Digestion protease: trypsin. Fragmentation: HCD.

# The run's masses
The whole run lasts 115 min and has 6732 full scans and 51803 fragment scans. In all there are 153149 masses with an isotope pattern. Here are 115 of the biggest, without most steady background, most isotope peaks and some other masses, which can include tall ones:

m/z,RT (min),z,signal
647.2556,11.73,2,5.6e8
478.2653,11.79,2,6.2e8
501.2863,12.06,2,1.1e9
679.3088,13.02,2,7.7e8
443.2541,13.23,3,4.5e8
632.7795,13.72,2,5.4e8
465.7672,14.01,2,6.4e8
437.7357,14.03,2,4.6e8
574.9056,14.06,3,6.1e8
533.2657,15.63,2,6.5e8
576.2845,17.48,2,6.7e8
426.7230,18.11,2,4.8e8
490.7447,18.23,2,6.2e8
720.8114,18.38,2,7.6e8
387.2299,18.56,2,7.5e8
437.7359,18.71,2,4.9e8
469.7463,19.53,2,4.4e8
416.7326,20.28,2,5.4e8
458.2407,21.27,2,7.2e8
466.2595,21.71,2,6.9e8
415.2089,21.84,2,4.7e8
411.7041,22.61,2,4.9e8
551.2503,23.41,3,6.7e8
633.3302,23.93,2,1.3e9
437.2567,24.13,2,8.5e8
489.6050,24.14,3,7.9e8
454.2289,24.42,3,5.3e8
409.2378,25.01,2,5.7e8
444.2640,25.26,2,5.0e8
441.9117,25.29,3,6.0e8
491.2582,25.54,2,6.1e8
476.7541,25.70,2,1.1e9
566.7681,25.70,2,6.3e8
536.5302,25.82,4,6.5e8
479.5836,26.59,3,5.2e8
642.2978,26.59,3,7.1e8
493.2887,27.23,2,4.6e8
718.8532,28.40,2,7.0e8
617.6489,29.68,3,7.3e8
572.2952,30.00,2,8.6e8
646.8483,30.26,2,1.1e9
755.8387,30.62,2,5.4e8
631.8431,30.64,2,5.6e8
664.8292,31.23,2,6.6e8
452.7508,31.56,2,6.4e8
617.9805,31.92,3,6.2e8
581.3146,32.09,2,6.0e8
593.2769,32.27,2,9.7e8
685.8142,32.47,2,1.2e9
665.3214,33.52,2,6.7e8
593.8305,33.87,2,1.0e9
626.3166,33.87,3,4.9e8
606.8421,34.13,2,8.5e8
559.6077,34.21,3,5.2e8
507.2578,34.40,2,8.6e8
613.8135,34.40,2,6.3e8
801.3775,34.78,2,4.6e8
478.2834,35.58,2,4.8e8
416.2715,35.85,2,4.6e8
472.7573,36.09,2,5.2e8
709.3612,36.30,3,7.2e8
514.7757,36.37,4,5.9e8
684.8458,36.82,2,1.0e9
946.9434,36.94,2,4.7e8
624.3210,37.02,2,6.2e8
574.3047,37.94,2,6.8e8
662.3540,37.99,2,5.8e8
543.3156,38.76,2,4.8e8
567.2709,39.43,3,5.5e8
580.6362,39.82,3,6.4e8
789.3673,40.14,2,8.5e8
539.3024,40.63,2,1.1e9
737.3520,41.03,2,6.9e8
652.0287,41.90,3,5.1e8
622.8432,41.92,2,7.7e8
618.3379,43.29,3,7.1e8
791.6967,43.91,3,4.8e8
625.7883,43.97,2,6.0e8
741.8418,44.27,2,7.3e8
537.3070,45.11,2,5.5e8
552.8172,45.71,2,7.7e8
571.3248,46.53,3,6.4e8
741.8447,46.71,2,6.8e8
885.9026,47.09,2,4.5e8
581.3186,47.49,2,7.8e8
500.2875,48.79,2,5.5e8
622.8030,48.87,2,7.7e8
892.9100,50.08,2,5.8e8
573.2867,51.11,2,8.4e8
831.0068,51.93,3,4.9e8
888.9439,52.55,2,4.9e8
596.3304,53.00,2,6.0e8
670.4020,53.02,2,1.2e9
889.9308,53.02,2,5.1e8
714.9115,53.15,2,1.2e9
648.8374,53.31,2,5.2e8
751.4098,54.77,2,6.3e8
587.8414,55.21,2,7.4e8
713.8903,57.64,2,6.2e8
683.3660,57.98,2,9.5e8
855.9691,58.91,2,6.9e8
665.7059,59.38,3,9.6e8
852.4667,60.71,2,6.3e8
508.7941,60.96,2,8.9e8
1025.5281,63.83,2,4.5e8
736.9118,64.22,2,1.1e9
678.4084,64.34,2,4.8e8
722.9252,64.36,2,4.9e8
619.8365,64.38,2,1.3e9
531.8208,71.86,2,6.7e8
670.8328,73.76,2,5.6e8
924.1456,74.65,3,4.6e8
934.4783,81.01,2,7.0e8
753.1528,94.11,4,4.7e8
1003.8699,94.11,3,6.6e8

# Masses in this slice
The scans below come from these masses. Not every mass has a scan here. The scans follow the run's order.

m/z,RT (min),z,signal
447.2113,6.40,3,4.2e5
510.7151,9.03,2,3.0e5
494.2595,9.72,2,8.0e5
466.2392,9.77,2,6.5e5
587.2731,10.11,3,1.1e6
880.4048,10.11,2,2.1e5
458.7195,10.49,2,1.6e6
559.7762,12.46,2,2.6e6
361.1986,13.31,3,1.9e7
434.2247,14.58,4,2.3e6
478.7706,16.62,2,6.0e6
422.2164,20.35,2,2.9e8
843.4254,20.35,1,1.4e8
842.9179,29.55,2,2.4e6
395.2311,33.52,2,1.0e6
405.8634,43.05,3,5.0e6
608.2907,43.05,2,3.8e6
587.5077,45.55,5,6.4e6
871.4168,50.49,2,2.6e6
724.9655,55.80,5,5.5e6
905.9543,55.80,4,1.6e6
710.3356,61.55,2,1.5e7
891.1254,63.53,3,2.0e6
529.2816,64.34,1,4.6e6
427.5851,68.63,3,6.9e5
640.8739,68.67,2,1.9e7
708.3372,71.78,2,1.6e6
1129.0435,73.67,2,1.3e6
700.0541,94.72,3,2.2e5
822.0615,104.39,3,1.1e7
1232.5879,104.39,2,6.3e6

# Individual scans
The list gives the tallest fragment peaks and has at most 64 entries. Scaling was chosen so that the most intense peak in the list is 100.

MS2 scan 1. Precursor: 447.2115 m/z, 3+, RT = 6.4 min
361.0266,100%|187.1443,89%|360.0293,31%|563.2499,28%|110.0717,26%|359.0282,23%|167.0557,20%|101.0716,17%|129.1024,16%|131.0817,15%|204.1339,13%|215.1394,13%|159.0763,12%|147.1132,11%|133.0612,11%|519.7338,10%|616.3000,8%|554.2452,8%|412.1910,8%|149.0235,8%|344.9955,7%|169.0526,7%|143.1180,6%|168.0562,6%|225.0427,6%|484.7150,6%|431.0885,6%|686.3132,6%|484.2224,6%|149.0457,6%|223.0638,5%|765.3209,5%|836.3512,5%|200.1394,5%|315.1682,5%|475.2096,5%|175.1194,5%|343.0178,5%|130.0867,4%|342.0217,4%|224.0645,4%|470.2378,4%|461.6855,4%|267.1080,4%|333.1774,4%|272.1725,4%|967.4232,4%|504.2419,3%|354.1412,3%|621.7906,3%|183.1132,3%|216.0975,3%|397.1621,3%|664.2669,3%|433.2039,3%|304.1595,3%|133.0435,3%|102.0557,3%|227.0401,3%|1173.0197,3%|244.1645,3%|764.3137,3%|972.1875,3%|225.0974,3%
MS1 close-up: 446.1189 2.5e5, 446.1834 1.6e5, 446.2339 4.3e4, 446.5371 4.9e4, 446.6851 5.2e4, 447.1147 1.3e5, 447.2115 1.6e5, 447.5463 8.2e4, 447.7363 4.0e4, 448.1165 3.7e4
Putative IDs: {"TLSAGSHSEHEGK": "99%"}
Fragment annotation: 102.0557 [imm. E]; 110.0717 [imm. H]; 129.1024 [y(1)-H2O+]; 130.0867 [y(1)-NH3+]; 147.1132 [y(1)+]; 187.1443 [a(2)+]; 204.1339 [y(2)+]; 215.1394 [b(2)+]; 216.0975 [int. SAG]; 315.1682 [y(3)-H2O+]; 333.1774 [y(3)+]; 354.1412 [int. HSE]; 412.1910 [y(7)++]; 470.2378 [y(4)+]; 475.2096 [y(9)-H2O++]; 519.7338 [y(10)++]; 554.2452 [y(11)-H2O++]; 563.2499 [y(11)++]; 686.3132 [y(6)+]; 967.4232 [y(9)+]

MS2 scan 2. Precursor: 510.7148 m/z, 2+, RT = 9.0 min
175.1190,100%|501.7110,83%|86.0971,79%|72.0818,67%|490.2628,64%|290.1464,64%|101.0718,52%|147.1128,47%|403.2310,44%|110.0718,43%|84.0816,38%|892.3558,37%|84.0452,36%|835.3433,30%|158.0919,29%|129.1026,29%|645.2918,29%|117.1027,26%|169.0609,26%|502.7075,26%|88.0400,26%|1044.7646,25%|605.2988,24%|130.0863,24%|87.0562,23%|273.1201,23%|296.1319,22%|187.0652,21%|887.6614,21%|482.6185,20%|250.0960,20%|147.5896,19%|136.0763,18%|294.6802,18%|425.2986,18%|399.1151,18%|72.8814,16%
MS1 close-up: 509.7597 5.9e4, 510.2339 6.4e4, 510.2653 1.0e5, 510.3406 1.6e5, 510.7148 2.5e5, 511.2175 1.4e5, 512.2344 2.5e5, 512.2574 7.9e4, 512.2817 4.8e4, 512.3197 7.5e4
Putative IDs: {"QGDDDSIDR": "99%"}
Fragment annotation: 84.0452 [imm. Q-NH3]; 86.0971 [imm. L/I]; 88.0400 [imm. D]; 101.0718 [a(1)+]; 158.0919 [a(2)+]; 169.0609 [b(2)-NH3+]; 175.1190 [y(1)+]; 273.1201 [a(3)+]; 290.1464 [y(2)+]; 399.1151 [b(4)-NH3+]; 403.2310 [y(3)+]; 490.2628 [y(4)+]; 501.7110 [precursor-H2O++]; 835.3433 [y(7)+]

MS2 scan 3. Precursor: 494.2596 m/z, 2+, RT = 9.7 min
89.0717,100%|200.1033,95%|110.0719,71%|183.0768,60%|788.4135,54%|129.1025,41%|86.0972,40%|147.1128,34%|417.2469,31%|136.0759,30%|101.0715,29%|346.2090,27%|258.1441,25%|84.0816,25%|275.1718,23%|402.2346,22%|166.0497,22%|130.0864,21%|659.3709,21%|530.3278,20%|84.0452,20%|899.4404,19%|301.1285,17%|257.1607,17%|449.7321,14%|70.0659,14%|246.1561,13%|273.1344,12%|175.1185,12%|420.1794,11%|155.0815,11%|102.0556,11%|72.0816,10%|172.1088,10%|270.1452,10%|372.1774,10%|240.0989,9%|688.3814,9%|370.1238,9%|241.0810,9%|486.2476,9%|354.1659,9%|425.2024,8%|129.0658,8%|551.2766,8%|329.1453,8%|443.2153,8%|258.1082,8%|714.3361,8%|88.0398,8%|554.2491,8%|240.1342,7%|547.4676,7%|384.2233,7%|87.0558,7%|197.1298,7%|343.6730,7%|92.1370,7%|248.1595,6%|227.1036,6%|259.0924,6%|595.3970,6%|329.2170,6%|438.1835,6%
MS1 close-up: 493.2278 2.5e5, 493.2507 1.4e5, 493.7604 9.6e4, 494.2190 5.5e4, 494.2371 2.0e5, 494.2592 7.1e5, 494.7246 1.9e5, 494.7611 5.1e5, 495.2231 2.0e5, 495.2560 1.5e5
Putative IDs: {"AQEELAAQK": "99%"}
Fragment annotation: 84.0452 [imm. E-H2O]; 84.0816 [imm. K-NH3]; 86.0972 [imm. L/I]; 101.0715 [imm. Q]; 102.0556 [imm. E]; 129.1025 [y(1)-H2O+]; 130.0864 [y(1)-NH3+]; 147.1128 [y(1)+]; 172.1088 [a(2)+]; 183.0768 [b(2)-NH3+]; 200.1033 [b(2)+]; 240.0989 [int. QE-H2O]; 241.0810 [int. EE-H2O]; 257.1607 [y(2)-H2O+]; 258.1082 [int. QE]; 258.1441 [y(2)-NH3+]; 259.0924 [int. EE]; 275.1718 [y(2)+]; 329.1453 [b(3)+]; 346.2090 [y(3)+]; 354.1659 [int. EEL-H2O]; 372.1774 [int. EEL]; 384.2233 [int. LAAQ]; 417.2469 [y(4)+]; 443.2153 [int. EELA]; 449.7321 [y(8)-H2O++]; 530.3278 [y(5)+]; 554.2491 [b(5)-NH3+]; 659.3709 [y(6)+]; 788.4135 [y(7)+]; 899.4404 [y(8)-NH3+]

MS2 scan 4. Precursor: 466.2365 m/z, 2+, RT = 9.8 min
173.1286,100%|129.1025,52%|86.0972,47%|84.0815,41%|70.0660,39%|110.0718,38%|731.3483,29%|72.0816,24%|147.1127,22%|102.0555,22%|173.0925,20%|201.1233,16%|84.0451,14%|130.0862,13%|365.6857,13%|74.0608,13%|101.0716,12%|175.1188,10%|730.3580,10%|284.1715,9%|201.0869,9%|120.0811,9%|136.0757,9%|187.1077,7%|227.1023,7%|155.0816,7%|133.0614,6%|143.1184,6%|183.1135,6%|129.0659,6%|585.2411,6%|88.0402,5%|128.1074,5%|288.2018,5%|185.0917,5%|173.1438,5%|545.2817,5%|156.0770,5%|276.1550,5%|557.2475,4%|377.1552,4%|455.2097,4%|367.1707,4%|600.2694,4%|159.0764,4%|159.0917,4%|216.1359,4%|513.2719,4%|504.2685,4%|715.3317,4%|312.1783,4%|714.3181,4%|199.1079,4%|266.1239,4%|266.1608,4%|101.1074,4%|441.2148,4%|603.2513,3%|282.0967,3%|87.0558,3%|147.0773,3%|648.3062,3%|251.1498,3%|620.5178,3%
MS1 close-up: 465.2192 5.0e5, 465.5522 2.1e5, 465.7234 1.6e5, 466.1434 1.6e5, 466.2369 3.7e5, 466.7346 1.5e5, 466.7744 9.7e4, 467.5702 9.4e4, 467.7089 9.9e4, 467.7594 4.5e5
Putative IDs: {"TVGEFNHK": "95%"}
Fragment annotation: 72.0816 [imm. V]; 74.0608 [a(1)+]; 84.0451 [imm. E-H2O]; 84.0815 [imm. K-NH3]; 87.0558 [imm. N]; 101.1074 [imm. K]; 102.0555 [imm. E]; 110.0718 [imm. H]; 120.0811 [imm. F]; 129.1025 [y(1)-H2O+]; 130.0862 [y(1)-NH3+]; 147.1127 [y(1)+]; 173.1286 [a(2)+]; 183.1135 [b(2)-H2O+]; 201.1233 [b(2)+]; 266.1608 [y(2)-H2O+]; 284.1715 [y(2)+]; 545.2817 [y(4)+]; 714.3181 [y(6)-NH3+]; 731.3483 [y(6)+]

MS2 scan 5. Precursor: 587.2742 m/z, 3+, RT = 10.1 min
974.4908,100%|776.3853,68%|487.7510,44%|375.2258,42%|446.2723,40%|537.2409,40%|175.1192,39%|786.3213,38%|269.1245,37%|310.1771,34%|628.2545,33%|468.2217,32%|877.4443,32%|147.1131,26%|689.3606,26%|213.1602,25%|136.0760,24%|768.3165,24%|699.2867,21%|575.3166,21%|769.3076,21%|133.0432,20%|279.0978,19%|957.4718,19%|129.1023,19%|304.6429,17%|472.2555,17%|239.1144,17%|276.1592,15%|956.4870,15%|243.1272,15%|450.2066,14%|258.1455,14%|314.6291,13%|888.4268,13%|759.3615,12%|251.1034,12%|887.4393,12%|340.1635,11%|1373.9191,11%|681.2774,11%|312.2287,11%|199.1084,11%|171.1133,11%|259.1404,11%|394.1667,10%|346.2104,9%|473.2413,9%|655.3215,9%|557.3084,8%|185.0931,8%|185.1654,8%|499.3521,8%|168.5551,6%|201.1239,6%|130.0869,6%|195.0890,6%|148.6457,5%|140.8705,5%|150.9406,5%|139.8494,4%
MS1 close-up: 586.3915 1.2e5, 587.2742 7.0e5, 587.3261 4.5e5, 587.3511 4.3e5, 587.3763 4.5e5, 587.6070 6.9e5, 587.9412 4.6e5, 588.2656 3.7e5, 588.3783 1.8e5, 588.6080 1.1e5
Putative IDs: {"HTTQC[+57.0215]ASPTSNEAVTR": "99%"}
Fragment annotation: 133.0432 [imm. C(cam)]; 171.1133 [int. AV]; 175.1192 [y(1)+]; 185.0931 [int. SP]; 199.1084 [int. PT]; 201.1239 [int. VT]; 239.1144 [b(2)+]; 259.1404 [y(2)-NH3+]; 314.6291 [b(5)++]; 340.1635 [b(3)+]; 446.2723 [y(4)+]; 450.2066 [b(4)-H2O+]; 468.2217 [b(4)+]; 487.7510 [y(9)++]; 557.3084 [y(5)-H2O+]; 575.3166 [y(5)+]; 628.2545 [b(5)+]; 681.2774 [b(6)-H2O+]; 689.3606 [y(6)+]; 699.2867 [b(6)+]; 759.3615 [y(7)-NH3+]; 768.3165 [b(7)-H2O+]; 776.3853 [y(7)+]; 786.3213 [b(7)+]; 877.4443 [y(8)+]; 956.4870 [y(9)-H2O+]; 957.4718 [y(9)-NH3+]; 974.4908 [y(9)+]

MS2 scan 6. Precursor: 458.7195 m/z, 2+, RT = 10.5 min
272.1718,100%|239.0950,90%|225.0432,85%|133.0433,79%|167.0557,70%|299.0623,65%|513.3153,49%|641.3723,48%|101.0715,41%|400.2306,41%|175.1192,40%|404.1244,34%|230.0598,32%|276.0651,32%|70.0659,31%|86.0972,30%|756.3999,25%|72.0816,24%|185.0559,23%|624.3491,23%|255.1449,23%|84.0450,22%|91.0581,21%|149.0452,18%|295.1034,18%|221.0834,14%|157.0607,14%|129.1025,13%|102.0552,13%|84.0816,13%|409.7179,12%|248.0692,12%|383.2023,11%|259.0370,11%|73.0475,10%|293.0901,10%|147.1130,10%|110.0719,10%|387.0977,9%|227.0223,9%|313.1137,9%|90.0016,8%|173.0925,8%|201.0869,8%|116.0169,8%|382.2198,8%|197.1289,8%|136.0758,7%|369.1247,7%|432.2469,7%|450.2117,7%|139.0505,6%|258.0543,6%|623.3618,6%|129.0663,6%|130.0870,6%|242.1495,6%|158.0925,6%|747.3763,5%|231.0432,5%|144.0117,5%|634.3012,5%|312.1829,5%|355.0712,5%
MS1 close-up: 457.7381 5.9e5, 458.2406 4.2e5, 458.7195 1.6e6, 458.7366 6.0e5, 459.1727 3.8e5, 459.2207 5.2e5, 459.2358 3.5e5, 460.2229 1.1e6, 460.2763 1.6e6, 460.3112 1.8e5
Putative IDs: {"C[+57.0215]DQLQPR": "99%"}
Fragment annotation: 70.0659 [imm. P]; 84.0450 [imm. Q-NH3]; 86.0972 [imm. L/I]; 101.0715 [imm. Q]; 133.0433 [a(1)+]; 158.0925 [y(1)-NH3+]; 175.1192 [y(1)+]; 242.1495 [int. QL]; 248.0692 [a(2)+]; 255.1449 [y(2)-NH3+]; 258.0543 [b(2)-H2O+]; 272.1718 [y(2)+]; 276.0651 [b(2)+]; 382.2198 [y(3)-H2O+]; 383.2023 [y(3)-NH3+]; 387.0977 [b(3)-NH3+]; 400.2306 [y(3)+]; 404.1244 [b(3)+]; 513.3153 [y(4)+]; 624.3491 [y(5)-NH3+]; 641.3723 [y(5)+]; 756.3999 [y(6)+]

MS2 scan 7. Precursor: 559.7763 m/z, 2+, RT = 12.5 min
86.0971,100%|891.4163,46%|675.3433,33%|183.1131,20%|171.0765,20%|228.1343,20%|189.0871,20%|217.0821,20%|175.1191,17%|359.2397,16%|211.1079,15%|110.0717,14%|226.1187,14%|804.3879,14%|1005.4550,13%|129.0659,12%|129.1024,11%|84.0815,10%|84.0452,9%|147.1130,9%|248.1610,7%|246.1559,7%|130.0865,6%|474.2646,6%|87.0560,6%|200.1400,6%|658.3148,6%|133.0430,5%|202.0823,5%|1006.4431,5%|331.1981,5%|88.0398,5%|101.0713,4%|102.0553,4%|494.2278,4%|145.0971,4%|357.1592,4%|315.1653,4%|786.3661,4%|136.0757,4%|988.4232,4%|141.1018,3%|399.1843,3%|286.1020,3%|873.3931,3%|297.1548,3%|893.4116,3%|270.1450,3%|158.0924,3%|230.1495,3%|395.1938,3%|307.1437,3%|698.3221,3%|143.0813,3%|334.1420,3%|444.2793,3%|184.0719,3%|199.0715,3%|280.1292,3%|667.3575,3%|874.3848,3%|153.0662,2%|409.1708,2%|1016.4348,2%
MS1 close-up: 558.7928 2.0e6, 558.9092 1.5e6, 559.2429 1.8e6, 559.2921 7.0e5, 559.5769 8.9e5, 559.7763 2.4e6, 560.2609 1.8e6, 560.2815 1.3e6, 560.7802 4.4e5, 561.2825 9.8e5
Putative IDs: {"LNSENSDLAR": "99%"}
Fragment annotation: 84.0452 [imm. E-H2O]; 86.0971 [imm. L/I]; 87.0560 [imm. N]; 88.0398 [imm. D]; 102.0553 [imm. E]; 158.0924 [y(1)-NH3+]; 175.1191 [y(1)+]; 184.0719 [int. NS-H2O]; 189.0871 [int. SE-CO]; 199.0715 [int. SE-H2O]; 200.1400 [a(2)+]; 202.0823 [int. NS]; 211.1079 [b(2)-NH3+]; 217.0821 [int. SE]; 228.1343 [b(2)+]; 246.1559 [y(2)+]; 297.1548 [b(3)-H2O+]; 315.1653 [b(3)+]; 359.2397 [y(3)+]; 474.2646 [y(4)+]; 494.2278 [y(9)-H2O++]; 658.3148 [y(6)-NH3+]; 675.3433 [y(6)+]; 786.3661 [y(7)-H2O+]; 804.3879 [y(7)+]; 873.3931 [b(8)+]; 874.3848 [y(8)-NH3+]; 891.4163 [y(8)+]; 988.4232 [y(9)-NH3+]; 1005.4550 [y(9)+]

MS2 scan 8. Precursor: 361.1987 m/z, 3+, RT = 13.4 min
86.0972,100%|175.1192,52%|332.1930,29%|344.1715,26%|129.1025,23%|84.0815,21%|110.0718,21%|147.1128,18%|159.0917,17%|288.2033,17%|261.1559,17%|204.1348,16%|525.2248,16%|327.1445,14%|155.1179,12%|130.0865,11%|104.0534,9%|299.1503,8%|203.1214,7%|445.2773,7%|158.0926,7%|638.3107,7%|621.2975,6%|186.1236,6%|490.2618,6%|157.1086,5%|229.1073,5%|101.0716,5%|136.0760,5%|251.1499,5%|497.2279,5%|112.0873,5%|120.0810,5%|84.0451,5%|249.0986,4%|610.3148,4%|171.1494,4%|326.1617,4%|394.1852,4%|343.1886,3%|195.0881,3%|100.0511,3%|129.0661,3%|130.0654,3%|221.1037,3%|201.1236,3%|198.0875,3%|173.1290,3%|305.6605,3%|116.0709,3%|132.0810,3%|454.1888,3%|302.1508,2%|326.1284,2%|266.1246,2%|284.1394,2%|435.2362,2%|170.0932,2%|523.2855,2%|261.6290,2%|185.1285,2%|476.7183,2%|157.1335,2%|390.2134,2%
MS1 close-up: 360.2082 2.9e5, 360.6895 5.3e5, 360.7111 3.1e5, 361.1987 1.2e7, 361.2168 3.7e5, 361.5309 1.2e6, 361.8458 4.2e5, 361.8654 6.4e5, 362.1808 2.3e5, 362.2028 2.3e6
Putative IDs: unknown

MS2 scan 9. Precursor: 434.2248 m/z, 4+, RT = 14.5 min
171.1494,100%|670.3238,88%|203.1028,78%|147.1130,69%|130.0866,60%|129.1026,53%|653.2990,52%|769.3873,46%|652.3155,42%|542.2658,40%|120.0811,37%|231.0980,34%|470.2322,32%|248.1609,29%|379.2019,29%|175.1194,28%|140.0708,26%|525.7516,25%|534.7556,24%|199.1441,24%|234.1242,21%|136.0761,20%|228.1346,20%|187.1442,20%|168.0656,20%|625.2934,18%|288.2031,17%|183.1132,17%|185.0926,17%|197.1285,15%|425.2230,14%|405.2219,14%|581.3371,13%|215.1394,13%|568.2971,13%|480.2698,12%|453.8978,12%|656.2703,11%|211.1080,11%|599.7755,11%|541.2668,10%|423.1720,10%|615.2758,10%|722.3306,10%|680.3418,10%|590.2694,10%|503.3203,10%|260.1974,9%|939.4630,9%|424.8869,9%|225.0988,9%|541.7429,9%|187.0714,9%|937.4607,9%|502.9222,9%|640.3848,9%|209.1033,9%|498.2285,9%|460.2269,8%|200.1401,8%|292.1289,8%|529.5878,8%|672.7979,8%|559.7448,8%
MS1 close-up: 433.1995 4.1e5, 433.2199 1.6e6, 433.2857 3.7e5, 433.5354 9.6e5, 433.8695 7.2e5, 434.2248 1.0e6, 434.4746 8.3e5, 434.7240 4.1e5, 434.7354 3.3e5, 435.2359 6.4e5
Putative IDs: {"LNFSHGTHEAHAATIK": "99%"}
Fragment annotation: 120.0811 [imm. F]; 129.1026 [y(1)-H2O+]; 130.0866 [y(1)-NH3+]; 147.1130 [y(1)+]; 200.1401 [a(2)+]; 211.1080 [b(2)-NH3+]; 228.1346 [b(2)+]; 260.1974 [y(2)+]; 379.2019 [y(11)+++]; 424.8869 [y(12)+++]; 425.2230 [y(12)+++ iso1]; 453.8978 [y(13)+++]; 502.9222 [y(14)+++]; 503.3203 [y(5)+]; 568.2971 [y(11)++]; 640.3848 [y(6)+]; 680.3418 [y(13)++]

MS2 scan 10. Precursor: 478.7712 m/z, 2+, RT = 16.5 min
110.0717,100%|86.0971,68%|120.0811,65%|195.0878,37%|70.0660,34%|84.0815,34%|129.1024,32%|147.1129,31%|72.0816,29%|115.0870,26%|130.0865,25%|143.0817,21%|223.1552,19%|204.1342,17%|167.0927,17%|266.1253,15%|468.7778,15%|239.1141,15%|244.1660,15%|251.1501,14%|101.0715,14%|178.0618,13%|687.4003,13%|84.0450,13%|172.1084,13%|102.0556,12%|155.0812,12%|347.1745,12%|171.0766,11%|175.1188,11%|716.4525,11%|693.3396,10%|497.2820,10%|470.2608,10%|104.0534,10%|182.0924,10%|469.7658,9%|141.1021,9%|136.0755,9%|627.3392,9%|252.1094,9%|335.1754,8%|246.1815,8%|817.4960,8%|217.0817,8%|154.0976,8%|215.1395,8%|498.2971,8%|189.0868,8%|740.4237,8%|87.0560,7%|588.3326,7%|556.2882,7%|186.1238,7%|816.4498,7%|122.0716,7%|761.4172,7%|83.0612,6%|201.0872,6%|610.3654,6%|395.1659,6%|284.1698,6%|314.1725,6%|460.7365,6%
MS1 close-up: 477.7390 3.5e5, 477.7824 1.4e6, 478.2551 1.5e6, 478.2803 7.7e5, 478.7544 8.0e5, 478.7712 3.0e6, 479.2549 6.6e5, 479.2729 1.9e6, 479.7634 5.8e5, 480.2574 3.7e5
Putative IDs: {"QAFLNHVK": "95%"}
Fragment annotation: 72.0816 [imm. V]; 84.0450 [imm. Q-NH3]; 84.0815 [imm. K-NH3]; 86.0971 [imm. L/I]; 87.0560 [imm. N]; 101.0715 [a(1)+]; 110.0717 [imm. H]; 120.0811 [imm. F]; 129.1024 [y(1)-H2O+]; 130.0865 [y(1)-NH3+]; 147.1129 [y(1)+]; 172.1084 [a(2)+]; 182.0924 [b(2)-H2O+]; 246.1815 [y(2)+]; 252.1094 [int. NH]; 347.1745 [b(3)+]; 469.7658 [precursor-H2O++]; 470.2608 [precursor-NH3++]; 497.2820 [y(4)+]; 556.2882 [b(5)-H2O+]; 610.3654 [y(5)+]; 693.3396 [b(6)-H2O+]; 740.4237 [y(6)-NH3+]

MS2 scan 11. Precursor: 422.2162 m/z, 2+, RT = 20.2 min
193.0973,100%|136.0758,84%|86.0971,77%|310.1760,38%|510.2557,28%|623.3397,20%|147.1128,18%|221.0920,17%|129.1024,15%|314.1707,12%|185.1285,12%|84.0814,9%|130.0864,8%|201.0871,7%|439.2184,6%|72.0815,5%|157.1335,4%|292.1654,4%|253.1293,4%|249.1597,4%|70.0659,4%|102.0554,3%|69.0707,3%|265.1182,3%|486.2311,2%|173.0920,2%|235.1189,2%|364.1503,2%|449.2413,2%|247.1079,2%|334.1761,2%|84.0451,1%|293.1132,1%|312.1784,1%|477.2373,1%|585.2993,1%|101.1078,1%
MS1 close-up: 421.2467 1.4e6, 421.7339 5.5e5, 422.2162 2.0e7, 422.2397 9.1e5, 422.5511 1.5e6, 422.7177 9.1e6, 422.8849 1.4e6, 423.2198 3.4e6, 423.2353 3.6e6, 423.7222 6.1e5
Putative IDs: {"GYIAEYK": "99%"}
Fragment annotation: 84.0451 [imm. E-H2O]; 84.0814 [imm. K-NH3]; 86.0971 [imm. L/I]; 101.1078 [imm. K]; 102.0554 [imm. E]; 129.1024 [y(1)-H2O+]; 130.0864 [y(1)-NH3+]; 136.0758 [imm. Y]; 147.1128 [y(1)+]; 157.1335 [int. IA-CO]; 173.0920 [int. AE-CO]; 185.1285 [int. IA]; 193.0973 [a(2)+]; 201.0871 [int. AE]; 221.0920 [b(2)+]; 265.1182 [int. EY-CO]; 292.1654 [y(2)-H2O+]; 293.1132 [int. EY]; 310.1760 [y(2)+]; 314.1707 [int. IAE]; 334.1761 [b(3)+]; 364.1503 [int. AEY]; 439.2184 [y(3)+]; 477.2373 [int. YIAE]; 510.2557 [y(4)+]; 623.3397 [y(5)+]

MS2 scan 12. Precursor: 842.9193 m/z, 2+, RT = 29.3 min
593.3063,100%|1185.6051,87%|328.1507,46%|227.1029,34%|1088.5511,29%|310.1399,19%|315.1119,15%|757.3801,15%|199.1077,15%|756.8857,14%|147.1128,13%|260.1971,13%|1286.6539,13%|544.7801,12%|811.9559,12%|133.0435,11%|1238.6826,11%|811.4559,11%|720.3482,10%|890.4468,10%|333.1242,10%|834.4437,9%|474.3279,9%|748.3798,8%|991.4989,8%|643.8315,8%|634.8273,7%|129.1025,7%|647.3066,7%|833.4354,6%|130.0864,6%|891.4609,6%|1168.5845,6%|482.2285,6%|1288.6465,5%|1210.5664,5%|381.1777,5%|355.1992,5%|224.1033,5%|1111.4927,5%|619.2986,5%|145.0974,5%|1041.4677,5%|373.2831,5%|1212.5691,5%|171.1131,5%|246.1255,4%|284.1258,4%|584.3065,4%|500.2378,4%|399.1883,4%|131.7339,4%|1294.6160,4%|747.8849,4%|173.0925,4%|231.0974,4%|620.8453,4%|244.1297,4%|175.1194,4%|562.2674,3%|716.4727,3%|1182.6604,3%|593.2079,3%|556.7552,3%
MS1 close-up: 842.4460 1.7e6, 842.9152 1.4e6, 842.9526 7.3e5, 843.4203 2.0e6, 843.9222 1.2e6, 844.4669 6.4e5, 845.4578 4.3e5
Putative IDs: {"TAPETPPTGITC[+57.0215]ANVR": "99%"}
Fragment annotation: 133.0435 [imm. C(cam)]; 145.0974 [a(2)+]; 171.1131 [int. GI]; 173.0925 [b(2)+]; 175.1194 [y(1)+]; 199.1077 [int. TP]; 227.1029 [int. PE]; 231.0974 [int. ET]; 310.1399 [int. PET-H2O]; 315.1119 [int. TC[+57.0215]A-H2O]; 328.1507 [int. PET]; 333.1242 [int. TC[+57.0215]A]; 381.1777 [b(4)-H2O+]; 399.1883 [b(4)+]; 482.2285 [b(5)-H2O+]; 500.2378 [b(5)+]; 544.7801 [y(10)++]; 584.3065 [y(11)-H2O++]; 593.3063 [y(11)++]; 619.2986 [y(5)+]; 634.8273 [y(12)-H2O++]; 643.8315 [y(12)++]; 720.3482 [y(6)+]; 756.8857 [y(14)++]; 833.4354 [y(7)+]; 890.4468 [y(8)+]; 991.4989 [y(9)+]; 1088.5511 [y(10)+]; 1168.5845 [y(11)-NH3+]; 1185.6051 [y(11)+]; 1286.6539 [y(12)+]

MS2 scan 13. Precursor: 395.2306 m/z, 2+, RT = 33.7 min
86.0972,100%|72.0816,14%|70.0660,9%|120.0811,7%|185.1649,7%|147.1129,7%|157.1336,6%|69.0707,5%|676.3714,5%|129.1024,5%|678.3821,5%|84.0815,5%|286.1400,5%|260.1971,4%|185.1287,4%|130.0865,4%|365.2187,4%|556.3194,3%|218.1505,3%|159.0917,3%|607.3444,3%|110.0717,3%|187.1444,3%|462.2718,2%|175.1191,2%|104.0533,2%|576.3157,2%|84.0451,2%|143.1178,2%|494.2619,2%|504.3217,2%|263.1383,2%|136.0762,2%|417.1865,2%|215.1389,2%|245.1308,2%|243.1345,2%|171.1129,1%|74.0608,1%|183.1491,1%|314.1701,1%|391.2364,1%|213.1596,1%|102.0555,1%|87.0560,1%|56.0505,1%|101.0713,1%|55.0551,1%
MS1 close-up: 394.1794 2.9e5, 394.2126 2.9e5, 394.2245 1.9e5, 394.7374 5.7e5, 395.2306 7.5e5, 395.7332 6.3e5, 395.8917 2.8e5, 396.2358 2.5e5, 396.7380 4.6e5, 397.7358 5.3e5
Putative IDs: {"IGDLMLK": "99%"}
Fragment annotation: 84.0815 [imm. K-NH3]; 86.0972 [imm. L/I]; 104.0533 [imm. M]; 129.1024 [y(1)-H2O+]; 130.0865 [y(1)-NH3+]; 143.1178 [a(2)+]; 147.1129 [y(1)+]; 171.1129 [b(2)+]; 245.1308 [int. LM]; 260.1971 [y(2)+]; 286.1400 [b(3)+]; 391.2364 [y(3)+]; 504.3217 [y(4)+]; 676.3714 [y(6)+]

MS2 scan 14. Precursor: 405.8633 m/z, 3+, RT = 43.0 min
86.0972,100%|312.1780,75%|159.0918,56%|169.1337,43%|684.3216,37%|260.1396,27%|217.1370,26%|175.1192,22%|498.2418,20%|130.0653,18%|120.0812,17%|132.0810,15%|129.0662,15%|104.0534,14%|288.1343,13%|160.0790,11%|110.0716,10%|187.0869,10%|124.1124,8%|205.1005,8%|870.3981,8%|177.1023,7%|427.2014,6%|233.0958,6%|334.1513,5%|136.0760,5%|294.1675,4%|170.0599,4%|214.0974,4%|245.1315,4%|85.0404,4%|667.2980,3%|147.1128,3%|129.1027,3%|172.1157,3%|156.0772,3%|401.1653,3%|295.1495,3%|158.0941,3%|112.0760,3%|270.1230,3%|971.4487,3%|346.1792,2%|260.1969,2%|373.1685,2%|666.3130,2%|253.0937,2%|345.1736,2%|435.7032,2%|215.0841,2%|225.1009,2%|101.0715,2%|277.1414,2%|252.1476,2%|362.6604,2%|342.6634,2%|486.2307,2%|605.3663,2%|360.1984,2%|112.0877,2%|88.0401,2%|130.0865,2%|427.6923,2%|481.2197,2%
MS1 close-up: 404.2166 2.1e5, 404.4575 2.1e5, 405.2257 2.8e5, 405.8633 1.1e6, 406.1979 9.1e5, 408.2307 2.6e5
Putative IDs: {"IMTWWADHR": "99%"}
Fragment annotation: 86.0972 [imm. L/I]; 88.0401 [imm. D]; 104.0534 [imm. M]; 110.0716 [imm. H]; 112.0877 [imm. R-NH3]; 158.0941 [y(1)-NH3+]; 159.0918 [imm. W]; 175.1192 [y(1)+]; 205.1005 [y(3)-H2O++]; 215.0841 [int. MT-H2O]; 217.1370 [a(2)+]; 233.0958 [int. MT]; 245.1315 [b(2)+]; 253.0937 [int. DH]; 260.1396 [int. TW-CO]; 270.1230 [int. TW-H2O]; 288.1343 [int. TW]; 294.1675 [y(2)-H2O+]; 295.1495 [y(2)-NH3+]; 312.1780 [y(2)+]; 334.1513 [y(5)-NH3++]; 342.6634 [y(5)++]; 345.1736 [int. WW-CO]; 346.1792 [b(3)+]; 373.1685 [int. WW]; 427.2014 [y(3)+]; 435.7032 [y(6)++]; 481.2197 [y(4)-NH3+]; 486.2307 [y(7)++]; 498.2418 [y(4)+]; 666.3130 [y(5)-H2O+]; 667.2980 [y(5)-NH3+]; 684.3216 [y(5)+]; 870.3981 [y(6)+]; 971.4487 [y(7)+]

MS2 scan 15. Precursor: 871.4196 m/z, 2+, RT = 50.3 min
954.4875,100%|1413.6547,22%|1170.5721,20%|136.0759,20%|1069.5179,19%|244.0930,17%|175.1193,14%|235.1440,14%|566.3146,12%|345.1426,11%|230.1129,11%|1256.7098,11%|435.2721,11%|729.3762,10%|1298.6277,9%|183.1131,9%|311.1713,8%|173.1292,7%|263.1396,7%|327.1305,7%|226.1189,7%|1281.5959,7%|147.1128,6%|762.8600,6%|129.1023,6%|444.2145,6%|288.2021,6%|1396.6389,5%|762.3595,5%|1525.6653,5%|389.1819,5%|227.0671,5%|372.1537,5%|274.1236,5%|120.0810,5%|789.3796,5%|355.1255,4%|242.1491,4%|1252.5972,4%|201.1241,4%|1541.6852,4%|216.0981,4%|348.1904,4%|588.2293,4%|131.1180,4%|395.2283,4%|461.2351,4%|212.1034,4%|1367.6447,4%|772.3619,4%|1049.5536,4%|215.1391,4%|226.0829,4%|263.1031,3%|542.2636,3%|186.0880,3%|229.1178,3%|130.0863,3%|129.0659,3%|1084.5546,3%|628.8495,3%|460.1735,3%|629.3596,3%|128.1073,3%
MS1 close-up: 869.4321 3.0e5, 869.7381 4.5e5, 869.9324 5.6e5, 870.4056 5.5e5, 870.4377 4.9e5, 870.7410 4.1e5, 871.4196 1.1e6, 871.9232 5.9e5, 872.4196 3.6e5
Putative IDs: {"VTQDQTDPQYMFLR": "99%"}
Fragment annotation: 120.0810 [imm. F]; 136.0759 [imm. Y]; 173.1292 [a(2)+]; 175.1193 [y(1)+]; 183.1131 [b(2)-H2O+]; 201.1241 [b(2)+]; 212.1034 [int. TQ-H2O]; 216.0981 [int. QD-CO]; 226.1189 [int. PQ]; 230.1129 [int. TQ]; 244.0930 [int. QD]; 288.2021 [y(2)+]; 311.1713 [b(3)-H2O+]; 327.1305 [int. TQD-H2O]; 345.1426 [int. TQD]; 372.1537 [int. QDQ]; 389.1819 [int. PQY]; 435.2721 [y(3)+]; 444.2145 [b(4)+]; 566.3146 [y(4)+]; 729.3762 [y(5)+]; 762.3595 [y(12)-H2O++]; 762.8600 [y(12)-H2O++ iso1]; 954.4875 [y(7)+]; 1069.5179 [y(8)+]; 1170.5721 [y(9)+]; 1281.5959 [y(10)-NH3+]; 1298.6277 [y(10)+]; 1396.6389 [y(11)-NH3+]; 1413.6547 [y(11)+]

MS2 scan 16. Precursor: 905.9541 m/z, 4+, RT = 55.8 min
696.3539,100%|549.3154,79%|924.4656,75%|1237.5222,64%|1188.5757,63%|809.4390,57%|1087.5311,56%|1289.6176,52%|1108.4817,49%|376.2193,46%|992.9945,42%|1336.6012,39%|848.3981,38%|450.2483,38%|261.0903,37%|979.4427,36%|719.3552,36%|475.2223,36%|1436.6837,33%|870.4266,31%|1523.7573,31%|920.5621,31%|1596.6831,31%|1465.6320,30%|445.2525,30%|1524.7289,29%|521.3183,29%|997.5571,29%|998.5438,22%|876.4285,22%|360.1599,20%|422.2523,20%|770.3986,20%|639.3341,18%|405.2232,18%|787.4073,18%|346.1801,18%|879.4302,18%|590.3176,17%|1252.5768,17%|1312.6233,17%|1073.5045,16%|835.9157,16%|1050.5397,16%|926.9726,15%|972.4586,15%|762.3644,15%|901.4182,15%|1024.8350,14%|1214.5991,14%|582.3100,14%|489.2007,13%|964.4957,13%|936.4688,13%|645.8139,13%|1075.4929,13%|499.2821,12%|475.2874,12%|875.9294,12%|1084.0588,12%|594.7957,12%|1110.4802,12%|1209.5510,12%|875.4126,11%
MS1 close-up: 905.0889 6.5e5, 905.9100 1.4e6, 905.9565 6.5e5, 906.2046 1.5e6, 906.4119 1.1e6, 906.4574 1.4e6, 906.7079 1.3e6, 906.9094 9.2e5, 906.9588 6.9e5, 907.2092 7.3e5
Putative IDs: {"IAQHVPTLHPTSEQMSLGGISFTTYDLGGHAQAR": "99%"}
Fragment annotation: 405.2232 [y(8)++]; 422.2523 [a(4)+]; 445.2525 [y(4)+]; 450.2483 [b(4)+]; 499.2821 [b(9)++]; 521.3183 [a(5)+]; 549.3154 [b(5)+]; 582.3100 [y(5)+]; 594.7957 [y(11)++]; 639.3341 [y(6)+]; 696.3539 [y(7)+]; 762.3644 [y(14)++]; 770.3986 [b(14)++]; 809.4390 [y(8)+]; 835.9157 [b(15)++]; 870.4266 [b(16)-H2O++]; 875.4126 [y(25)+++]; 875.9294 [y(17)++]; 876.4285 [y(17)++ iso1]; 879.4302 [b(16)++]; 924.4656 [y(9)+]; 926.9726 [b(17)-H2O++]; 964.4957 [b(18)++]; 992.9945 [b(19)++]; 997.5571 [b(9)+]; 1024.8350 [y(29)+++]; 1084.0588 [b(21)-H2O++]; 1087.5311 [y(10)+]; 1188.5757 [y(11)+]; 1289.6176 [y(12)+]; 1312.6233 [y(25)++]; 1436.6837 [y(13)+]

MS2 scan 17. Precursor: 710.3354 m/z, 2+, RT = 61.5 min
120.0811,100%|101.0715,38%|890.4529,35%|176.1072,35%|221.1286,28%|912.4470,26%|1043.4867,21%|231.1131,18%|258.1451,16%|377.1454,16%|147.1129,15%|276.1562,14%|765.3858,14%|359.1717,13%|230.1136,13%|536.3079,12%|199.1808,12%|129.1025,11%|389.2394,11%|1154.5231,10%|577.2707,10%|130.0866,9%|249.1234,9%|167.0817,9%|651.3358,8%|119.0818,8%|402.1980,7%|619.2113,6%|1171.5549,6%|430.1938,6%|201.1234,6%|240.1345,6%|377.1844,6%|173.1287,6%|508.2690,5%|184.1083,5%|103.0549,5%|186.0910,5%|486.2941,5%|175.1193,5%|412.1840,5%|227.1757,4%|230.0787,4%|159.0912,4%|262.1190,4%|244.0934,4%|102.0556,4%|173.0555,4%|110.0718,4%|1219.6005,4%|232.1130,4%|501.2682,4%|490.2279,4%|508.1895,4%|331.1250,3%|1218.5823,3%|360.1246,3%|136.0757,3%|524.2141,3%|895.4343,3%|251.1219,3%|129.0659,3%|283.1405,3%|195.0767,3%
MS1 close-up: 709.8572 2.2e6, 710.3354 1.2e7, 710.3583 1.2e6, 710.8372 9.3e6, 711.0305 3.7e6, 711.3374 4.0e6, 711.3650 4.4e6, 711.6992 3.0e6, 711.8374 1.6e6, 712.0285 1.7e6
Putative IDs: {"FTQMFNDFLEK": "99%"}
Fragment annotation: 101.0715 [imm. Q]; 102.0556 [imm. E]; 120.0811 [imm. F]; 129.1025 [y(1)-H2O+]; 130.0866 [y(1)-NH3+]; 147.1129 [y(1)+]; 221.1286 [a(2)+]; 230.0787 [int. ND]; 230.1136 [int. TQ]; 231.1131 [b(2)-H2O+]; 249.1234 [b(2)+]; 258.1451 [y(2)-H2O+]; 262.1190 [int. FN]; 276.1562 [y(2)+]; 359.1717 [b(3)-H2O+]; 377.1454 [int. FND]; 377.1844 [b(3)+]; 389.2394 [y(3)+]; 490.2279 [int. NDFL]; 508.1895 [int. MFND]; 524.2141 [int. FNDF]; 536.3079 [y(4)+]; 577.2707 [y(9)-H2O++]; 651.3358 [y(5)+]; 765.3858 [y(6)+]; 912.4470 [y(7)+]; 1043.4867 [y(8)+]; 1154.5231 [y(9)-NH3+]; 1171.5549 [y(9)+]

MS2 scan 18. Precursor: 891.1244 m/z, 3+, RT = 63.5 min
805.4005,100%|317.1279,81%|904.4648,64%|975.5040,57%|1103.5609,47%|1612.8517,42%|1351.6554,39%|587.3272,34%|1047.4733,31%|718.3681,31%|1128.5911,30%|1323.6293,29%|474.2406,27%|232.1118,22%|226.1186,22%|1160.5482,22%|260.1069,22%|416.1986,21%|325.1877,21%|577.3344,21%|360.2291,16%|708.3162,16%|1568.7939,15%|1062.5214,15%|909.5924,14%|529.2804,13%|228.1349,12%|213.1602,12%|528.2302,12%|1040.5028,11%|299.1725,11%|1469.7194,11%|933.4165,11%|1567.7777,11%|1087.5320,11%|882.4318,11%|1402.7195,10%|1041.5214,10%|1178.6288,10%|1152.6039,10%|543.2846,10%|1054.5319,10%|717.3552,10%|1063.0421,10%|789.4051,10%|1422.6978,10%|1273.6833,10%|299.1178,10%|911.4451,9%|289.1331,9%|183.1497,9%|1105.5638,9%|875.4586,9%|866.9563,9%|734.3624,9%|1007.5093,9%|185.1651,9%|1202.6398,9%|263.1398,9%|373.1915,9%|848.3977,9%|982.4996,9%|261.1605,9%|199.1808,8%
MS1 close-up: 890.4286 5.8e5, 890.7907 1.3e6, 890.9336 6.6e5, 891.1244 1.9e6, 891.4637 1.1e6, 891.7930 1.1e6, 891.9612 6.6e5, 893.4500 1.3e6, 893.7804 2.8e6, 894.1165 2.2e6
Putative IDs: {"GVC[+57.0215]VIQYTHPIEAVQAVSMLNGQR picked at isotope +1": "95%"}
Fragment annotation: 185.1651 [int. VI-CO]; 213.1602 [int. VI]; 228.1349 [int. VQ]; 232.1118 [int. VC[+57.0215]-CO]; 260.1069 [int. VC[+57.0215]]; 289.1331 [a(3)+]; 299.1178 [b(3)-H2O+]; 299.1725 [int. AVQ]; 317.1279 [b(3)+]; 373.1915 [int. C[+57.0215]VI]; 416.1986 [b(4)+]; 474.2406 [y(4)+]; 529.2804 [b(5)+]; 543.2846 [y(10)-H2O++]; 587.3272 [y(5)+]; 718.3681 [y(6)+]; 805.4005 [y(7)+]; 866.9563 [y(16)-NH3++]; 875.4586 [y(16)++]; 904.4648 [y(8)+]; 975.5040 [y(9)+]; 1007.5093 [y(18)++]; 1040.5028 [b(9)-H2O+]; 1062.5214 [y(19)-H2O++]; 1063.0421 [y(19)-NH3++]; 1103.5609 [y(10)+]; 1202.6398 [y(11)+]; 1273.6833 [y(12)+]; 1402.7195 [y(13)+]; 1567.7777 [b(14)+]; 1568.7939 [b(14)+ iso1]; 1612.8517 [y(15)+]

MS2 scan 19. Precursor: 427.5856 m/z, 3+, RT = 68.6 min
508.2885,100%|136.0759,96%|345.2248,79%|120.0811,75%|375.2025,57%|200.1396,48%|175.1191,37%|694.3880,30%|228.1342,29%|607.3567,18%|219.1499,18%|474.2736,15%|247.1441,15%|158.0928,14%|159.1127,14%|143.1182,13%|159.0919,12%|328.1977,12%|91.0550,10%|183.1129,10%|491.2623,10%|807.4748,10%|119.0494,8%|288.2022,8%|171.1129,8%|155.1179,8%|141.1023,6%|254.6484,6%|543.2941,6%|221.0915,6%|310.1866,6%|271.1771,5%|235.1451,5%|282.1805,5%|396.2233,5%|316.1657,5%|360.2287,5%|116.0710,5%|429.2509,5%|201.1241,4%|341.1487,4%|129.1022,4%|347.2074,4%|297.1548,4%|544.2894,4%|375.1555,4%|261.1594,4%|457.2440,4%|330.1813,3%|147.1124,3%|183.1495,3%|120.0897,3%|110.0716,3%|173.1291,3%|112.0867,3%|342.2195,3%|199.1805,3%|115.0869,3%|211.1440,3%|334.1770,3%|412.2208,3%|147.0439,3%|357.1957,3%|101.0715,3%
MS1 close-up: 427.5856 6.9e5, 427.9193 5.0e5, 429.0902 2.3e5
Putative IDs: {"NLFVISVYGIR": "99%"}
Fragment annotation: 112.0867 [imm. R-NH3]; 120.0811 [imm. F]; 136.0759 [imm. Y]; 143.1182 [int. GI-CO]; 158.0928 [y(1)-NH3+]; 171.1129 [int. GI]; 173.1291 [int. IS-CO]; 175.1191 [y(1)+]; 183.1129 [int. IS-H2O]; 200.1396 [a(2)+]; 201.1241 [int. IS]; 219.1499 [int. FV-CO]; 221.0915 [int. YG]; 228.1342 [b(2)+]; 247.1441 [int. FV]; 254.6484 [y(4)++]; 261.1594 [int. LF]; 271.1771 [y(2)-NH3+]; 288.2022 [y(2)+]; 328.1977 [y(3)-NH3+]; 334.1770 [int. YGI]; 345.2248 [y(3)+]; 347.2074 [a(3)+]; 357.1957 [b(3)-H2O+]; 360.2287 [int. LFV]; 375.2025 [b(3)+]; 457.2440 [b(4)-NH3+]; 474.2736 [b(4)+]; 491.2623 [y(4)-NH3+]; 508.2885 [y(4)+]; 607.3567 [y(5)+]; 694.3880 [y(6)+]; 807.4748 [y(7)+]

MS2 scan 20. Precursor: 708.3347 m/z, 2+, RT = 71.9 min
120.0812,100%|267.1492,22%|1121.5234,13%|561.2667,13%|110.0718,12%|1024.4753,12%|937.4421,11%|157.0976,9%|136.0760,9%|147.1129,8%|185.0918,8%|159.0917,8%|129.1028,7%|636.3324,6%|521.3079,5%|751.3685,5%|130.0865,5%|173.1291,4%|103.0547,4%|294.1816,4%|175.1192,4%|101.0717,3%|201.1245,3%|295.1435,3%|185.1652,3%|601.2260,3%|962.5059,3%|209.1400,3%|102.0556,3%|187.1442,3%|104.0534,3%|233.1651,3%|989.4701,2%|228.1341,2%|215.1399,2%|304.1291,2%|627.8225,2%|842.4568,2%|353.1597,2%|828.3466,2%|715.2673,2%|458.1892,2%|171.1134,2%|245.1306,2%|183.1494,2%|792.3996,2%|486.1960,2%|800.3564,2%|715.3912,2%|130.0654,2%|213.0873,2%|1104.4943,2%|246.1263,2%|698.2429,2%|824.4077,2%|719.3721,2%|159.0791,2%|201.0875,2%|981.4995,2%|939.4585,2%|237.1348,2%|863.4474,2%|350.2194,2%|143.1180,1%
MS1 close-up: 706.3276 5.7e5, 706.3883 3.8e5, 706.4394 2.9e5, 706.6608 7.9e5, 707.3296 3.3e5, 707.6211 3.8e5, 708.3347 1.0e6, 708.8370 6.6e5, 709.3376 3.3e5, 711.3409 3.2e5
Putative IDs: {"FFPSWDDNLFK": "99%"}
Fragment annotation: 120.0812 [imm. F]; 129.1028 [y(1)-H2O+]; 130.0865 [y(1)-NH3+]; 147.1129 [y(1)+]; 157.0976 [int. PS-CO]; 159.0917 [imm. W]; 185.0918 [int. PS]; 228.1341 [int. NL]; 245.1306 [int. FP]; 267.1492 [a(2)+]; 294.1816 [y(2)+]; 295.1435 [b(2)+]; 458.1892 [int. DDNL]; 486.1960 [int. PSWD]; 521.3079 [y(4)+]; 561.2667 [y(9)++]; 601.2260 [int. PSWDD]; 636.3324 [y(5)+]; 715.2673 [int. PSWDDN]; 751.3685 [y(6)+]; 937.4421 [y(7)+]; 1024.4753 [y(8)+]; 1121.5234 [y(9)+]

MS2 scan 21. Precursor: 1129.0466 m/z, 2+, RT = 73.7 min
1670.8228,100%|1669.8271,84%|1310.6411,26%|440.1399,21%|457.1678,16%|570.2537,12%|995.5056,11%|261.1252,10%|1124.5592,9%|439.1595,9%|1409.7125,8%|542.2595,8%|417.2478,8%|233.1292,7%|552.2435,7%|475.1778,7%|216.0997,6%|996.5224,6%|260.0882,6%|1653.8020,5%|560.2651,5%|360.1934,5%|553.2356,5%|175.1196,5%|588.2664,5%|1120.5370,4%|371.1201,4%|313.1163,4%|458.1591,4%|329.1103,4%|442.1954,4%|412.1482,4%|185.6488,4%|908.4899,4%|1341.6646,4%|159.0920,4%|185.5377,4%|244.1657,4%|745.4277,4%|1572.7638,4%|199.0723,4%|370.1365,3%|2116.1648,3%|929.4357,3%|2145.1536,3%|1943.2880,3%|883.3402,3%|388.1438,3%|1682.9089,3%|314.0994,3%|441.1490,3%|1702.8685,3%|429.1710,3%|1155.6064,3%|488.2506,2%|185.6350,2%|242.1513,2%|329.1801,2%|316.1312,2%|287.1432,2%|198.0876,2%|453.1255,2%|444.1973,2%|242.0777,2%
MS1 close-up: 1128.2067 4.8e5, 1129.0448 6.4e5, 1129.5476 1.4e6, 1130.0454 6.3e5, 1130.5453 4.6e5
Putative IDs: {"QSDGSIPYVWESYNTILER": "99%"}
Fragment annotation: 159.0920 [imm. W]; 175.1196 [y(1)+]; 198.0876 [b(2)-H2O+]; 199.0723 [b(2)-NH3+]; 216.0997 [b(2)+]; 233.1292 [int. PY-CO]; 242.0777 [int. SDG-H2O]; 260.0882 [int. SDG]; 261.1252 [int. PY]; 313.1163 [b(3)-H2O+]; 314.0994 [b(3)-NH3+]; 316.1312 [int. WE]; 329.1801 [int. NTI]; 360.1934 [int. PYV]; 370.1365 [b(4)-H2O+]; 371.1201 [b(4)-NH3+]; 388.1438 [b(4)+]; 417.2478 [y(3)+]; 457.1678 [b(5)-H2O+]; 458.1591 [b(5)-NH3+]; 475.1778 [b(5)+]; 560.2651 [a(6)+]; 570.2537 [b(6)-H2O+]; 588.2664 [b(6)+]; 745.4277 [y(6)+]; 908.4899 [y(7)+]; 929.4357 [b(9)-H2O+]; 995.5056 [y(8)+]; 1120.5370 [precursor-NH3++]; 1124.5592 [y(9)+]; 1310.6411 [y(10)+]; 1409.7125 [y(11)+]; 1572.7638 [y(12)+]; 1669.8271 [y(13)+]; 1670.8228 [y(13)+ iso1]

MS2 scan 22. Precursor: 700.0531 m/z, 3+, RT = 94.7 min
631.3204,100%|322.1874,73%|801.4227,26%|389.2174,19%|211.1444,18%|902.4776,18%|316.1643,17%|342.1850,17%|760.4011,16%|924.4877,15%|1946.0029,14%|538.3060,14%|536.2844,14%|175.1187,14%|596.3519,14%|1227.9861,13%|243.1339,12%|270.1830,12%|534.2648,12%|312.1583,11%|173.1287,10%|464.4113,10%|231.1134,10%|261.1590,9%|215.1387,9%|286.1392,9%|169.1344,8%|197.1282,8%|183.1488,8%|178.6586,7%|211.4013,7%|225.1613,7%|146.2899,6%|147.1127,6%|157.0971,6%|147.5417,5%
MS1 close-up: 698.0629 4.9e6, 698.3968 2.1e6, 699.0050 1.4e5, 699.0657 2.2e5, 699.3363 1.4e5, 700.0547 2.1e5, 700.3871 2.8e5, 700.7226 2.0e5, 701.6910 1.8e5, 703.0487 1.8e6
Putative IDs: {"GVLEFPVPLMLTGIPPDFR": "90%"}
Fragment annotation: 157.0971 [b(2)+]; 169.1344 [int. PV-CO]; 175.1187 [y(1)+]; 183.1488 [int. PL-CO]; 197.1282 [int. PV]; 211.1444 [int. PL]; 215.1387 [int. LT]; 243.1339 [int. LE]; 270.1830 [b(3)+]; 316.1643 [y(5)++]; 322.1874 [y(2)+]; 342.1850 [int. PLM]; 534.2648 [y(4)+]; 538.3060 [int. PVPLM]; 631.3204 [y(5)+]; 801.4227 [y(7)+]; 902.4776 [y(8)+]

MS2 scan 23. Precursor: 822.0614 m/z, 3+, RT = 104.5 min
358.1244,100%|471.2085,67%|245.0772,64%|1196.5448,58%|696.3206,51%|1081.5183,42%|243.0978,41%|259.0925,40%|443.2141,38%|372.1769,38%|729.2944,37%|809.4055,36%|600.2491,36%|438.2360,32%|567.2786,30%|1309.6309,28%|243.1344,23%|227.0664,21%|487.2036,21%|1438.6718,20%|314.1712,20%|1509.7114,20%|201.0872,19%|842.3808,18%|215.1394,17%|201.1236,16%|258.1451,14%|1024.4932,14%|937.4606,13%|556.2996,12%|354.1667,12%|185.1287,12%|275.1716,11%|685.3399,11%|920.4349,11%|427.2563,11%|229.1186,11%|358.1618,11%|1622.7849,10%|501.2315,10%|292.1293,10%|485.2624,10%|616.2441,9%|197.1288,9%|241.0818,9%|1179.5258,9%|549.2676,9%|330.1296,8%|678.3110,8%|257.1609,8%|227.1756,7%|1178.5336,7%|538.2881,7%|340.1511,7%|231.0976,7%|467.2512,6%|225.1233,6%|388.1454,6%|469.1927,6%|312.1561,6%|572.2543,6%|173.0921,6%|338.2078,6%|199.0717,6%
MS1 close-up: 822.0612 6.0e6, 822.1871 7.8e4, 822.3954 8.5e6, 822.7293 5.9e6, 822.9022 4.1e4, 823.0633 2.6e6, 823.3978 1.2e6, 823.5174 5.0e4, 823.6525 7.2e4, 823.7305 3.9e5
Putative IDs: {"[+42.0106]-AEDIEEILAEIDGSQIEEYQK": "99%"}
Fragment annotation: 173.0921 [int. AE-CO]; 185.1287 [int. LA]; 201.0872 [int. AE]; 201.1236 [int. DI-CO]; 215.1394 [int. IE-CO]; 225.1233 [int. IE-H2O]; 227.0664 [int. ED-H2O]; 227.1756 [int. IL]; 229.1186 [int. DI]; 231.0976 [int. EE-CO]; 241.0818 [int. EE-H2O]; 243.0978 [b(2)+]; 243.1344 [int. IE]; 245.0772 [int. ED]; 257.1609 [y(2)-H2O+]; 258.1451 [y(2)-NH3+]; 259.0925 [int. EE]; 275.1716 [y(2)+]; 292.1293 [int. YQ]; 314.1712 [int. LAE]; 330.1296 [a(3)+]; 340.1511 [y(5)-NH3++]; 354.1667 [int. IEE-H2O]; 358.1244 [b(3)+]; 358.1618 [int. EDI]; 372.1769 [int. IEE]; 388.1454 [int. DGSQ]; 427.2563 [int. EILA]; 438.2360 [y(3)+]; 443.2141 [a(4)+]; 471.2085 [b(4)+]; 485.2624 [int. IEEI]; 487.2036 [int. EDIE]; 549.2676 [y(4)-H2O+]; 567.2786 [y(4)+]; 572.2543 [a(5)+]; 600.2491 [b(5)+]; 678.3110 [y(5)-H2O+]; 696.3206 [y(5)+]; 729.2944 [b(6)+]; 809.4055 [y(6)+]; 842.3808 [b(7)+]; 920.4349 [y(7)-NH3+]; 937.4606 [y(7)+]; 1024.4932 [y(8)+]; 1081.5183 [y(9)+]; 1178.5336 [y(10)-H2O+]; 1179.5258 [y(10)-NH3+]; 1196.5448 [y(10)+]; 1309.6309 [y(11)+]; 1438.6718 [y(12)+]; 1509.7114 [y(13)+]; 1622.7849 [y(14)+]

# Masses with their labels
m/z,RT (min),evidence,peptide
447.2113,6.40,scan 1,TLSAGSHSEHEGK
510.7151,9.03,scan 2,QGDDDSIDR
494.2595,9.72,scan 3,AQEELAAQK
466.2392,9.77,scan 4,TVGEFNHK
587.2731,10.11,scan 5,HTTQC[+57.0215]ASPTSNEAVTR
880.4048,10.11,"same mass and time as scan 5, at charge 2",HTTQC[+57.0215]ASPTSNEAVTR
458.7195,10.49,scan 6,C[+57.0215]DQLQPR
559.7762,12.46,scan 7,LNSENSDLAR
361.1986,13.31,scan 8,unknown
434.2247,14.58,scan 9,LNFSHGTHEAHAATIK
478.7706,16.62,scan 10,QAFLNHVK
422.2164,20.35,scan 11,GYIAEYK
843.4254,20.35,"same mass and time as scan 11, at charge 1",GYIAEYK
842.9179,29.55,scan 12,TAPETPPTGITC[+57.0215]ANVR
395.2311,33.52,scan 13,IGDLMLK
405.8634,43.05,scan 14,IMTWWADHR
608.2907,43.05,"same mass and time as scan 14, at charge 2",IMTWWADHR
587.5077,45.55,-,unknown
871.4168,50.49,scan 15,VTQDQTDPQYMFLR
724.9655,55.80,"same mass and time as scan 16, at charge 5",IAQHVPTLHPTSEQMSLGGISFTTYDLGGHAQAR
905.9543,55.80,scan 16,IAQHVPTLHPTSEQMSLGGISFTTYDLGGHAQAR
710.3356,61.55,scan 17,FTQMFNDFLEK
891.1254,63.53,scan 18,GVC[+57.0215]VIQYTHPIEAVQAVSMLNGQR picked at isotope +1
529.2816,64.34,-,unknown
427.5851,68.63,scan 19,NLFVISVYGIR
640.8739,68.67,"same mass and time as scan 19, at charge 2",NLFVISVYGIR
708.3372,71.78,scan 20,FFPSWDDNLFK
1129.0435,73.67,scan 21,QSDGSIPYVWESYNTILER
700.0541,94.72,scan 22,GVLEFPVPLMLTGIPPDFR
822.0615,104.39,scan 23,[+42.0106]-AEDIEEILAEIDGSQIEEYQK
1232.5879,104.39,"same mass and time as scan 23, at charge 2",[+42.0106]-AEDIEEILAEIDGSQIEEYQK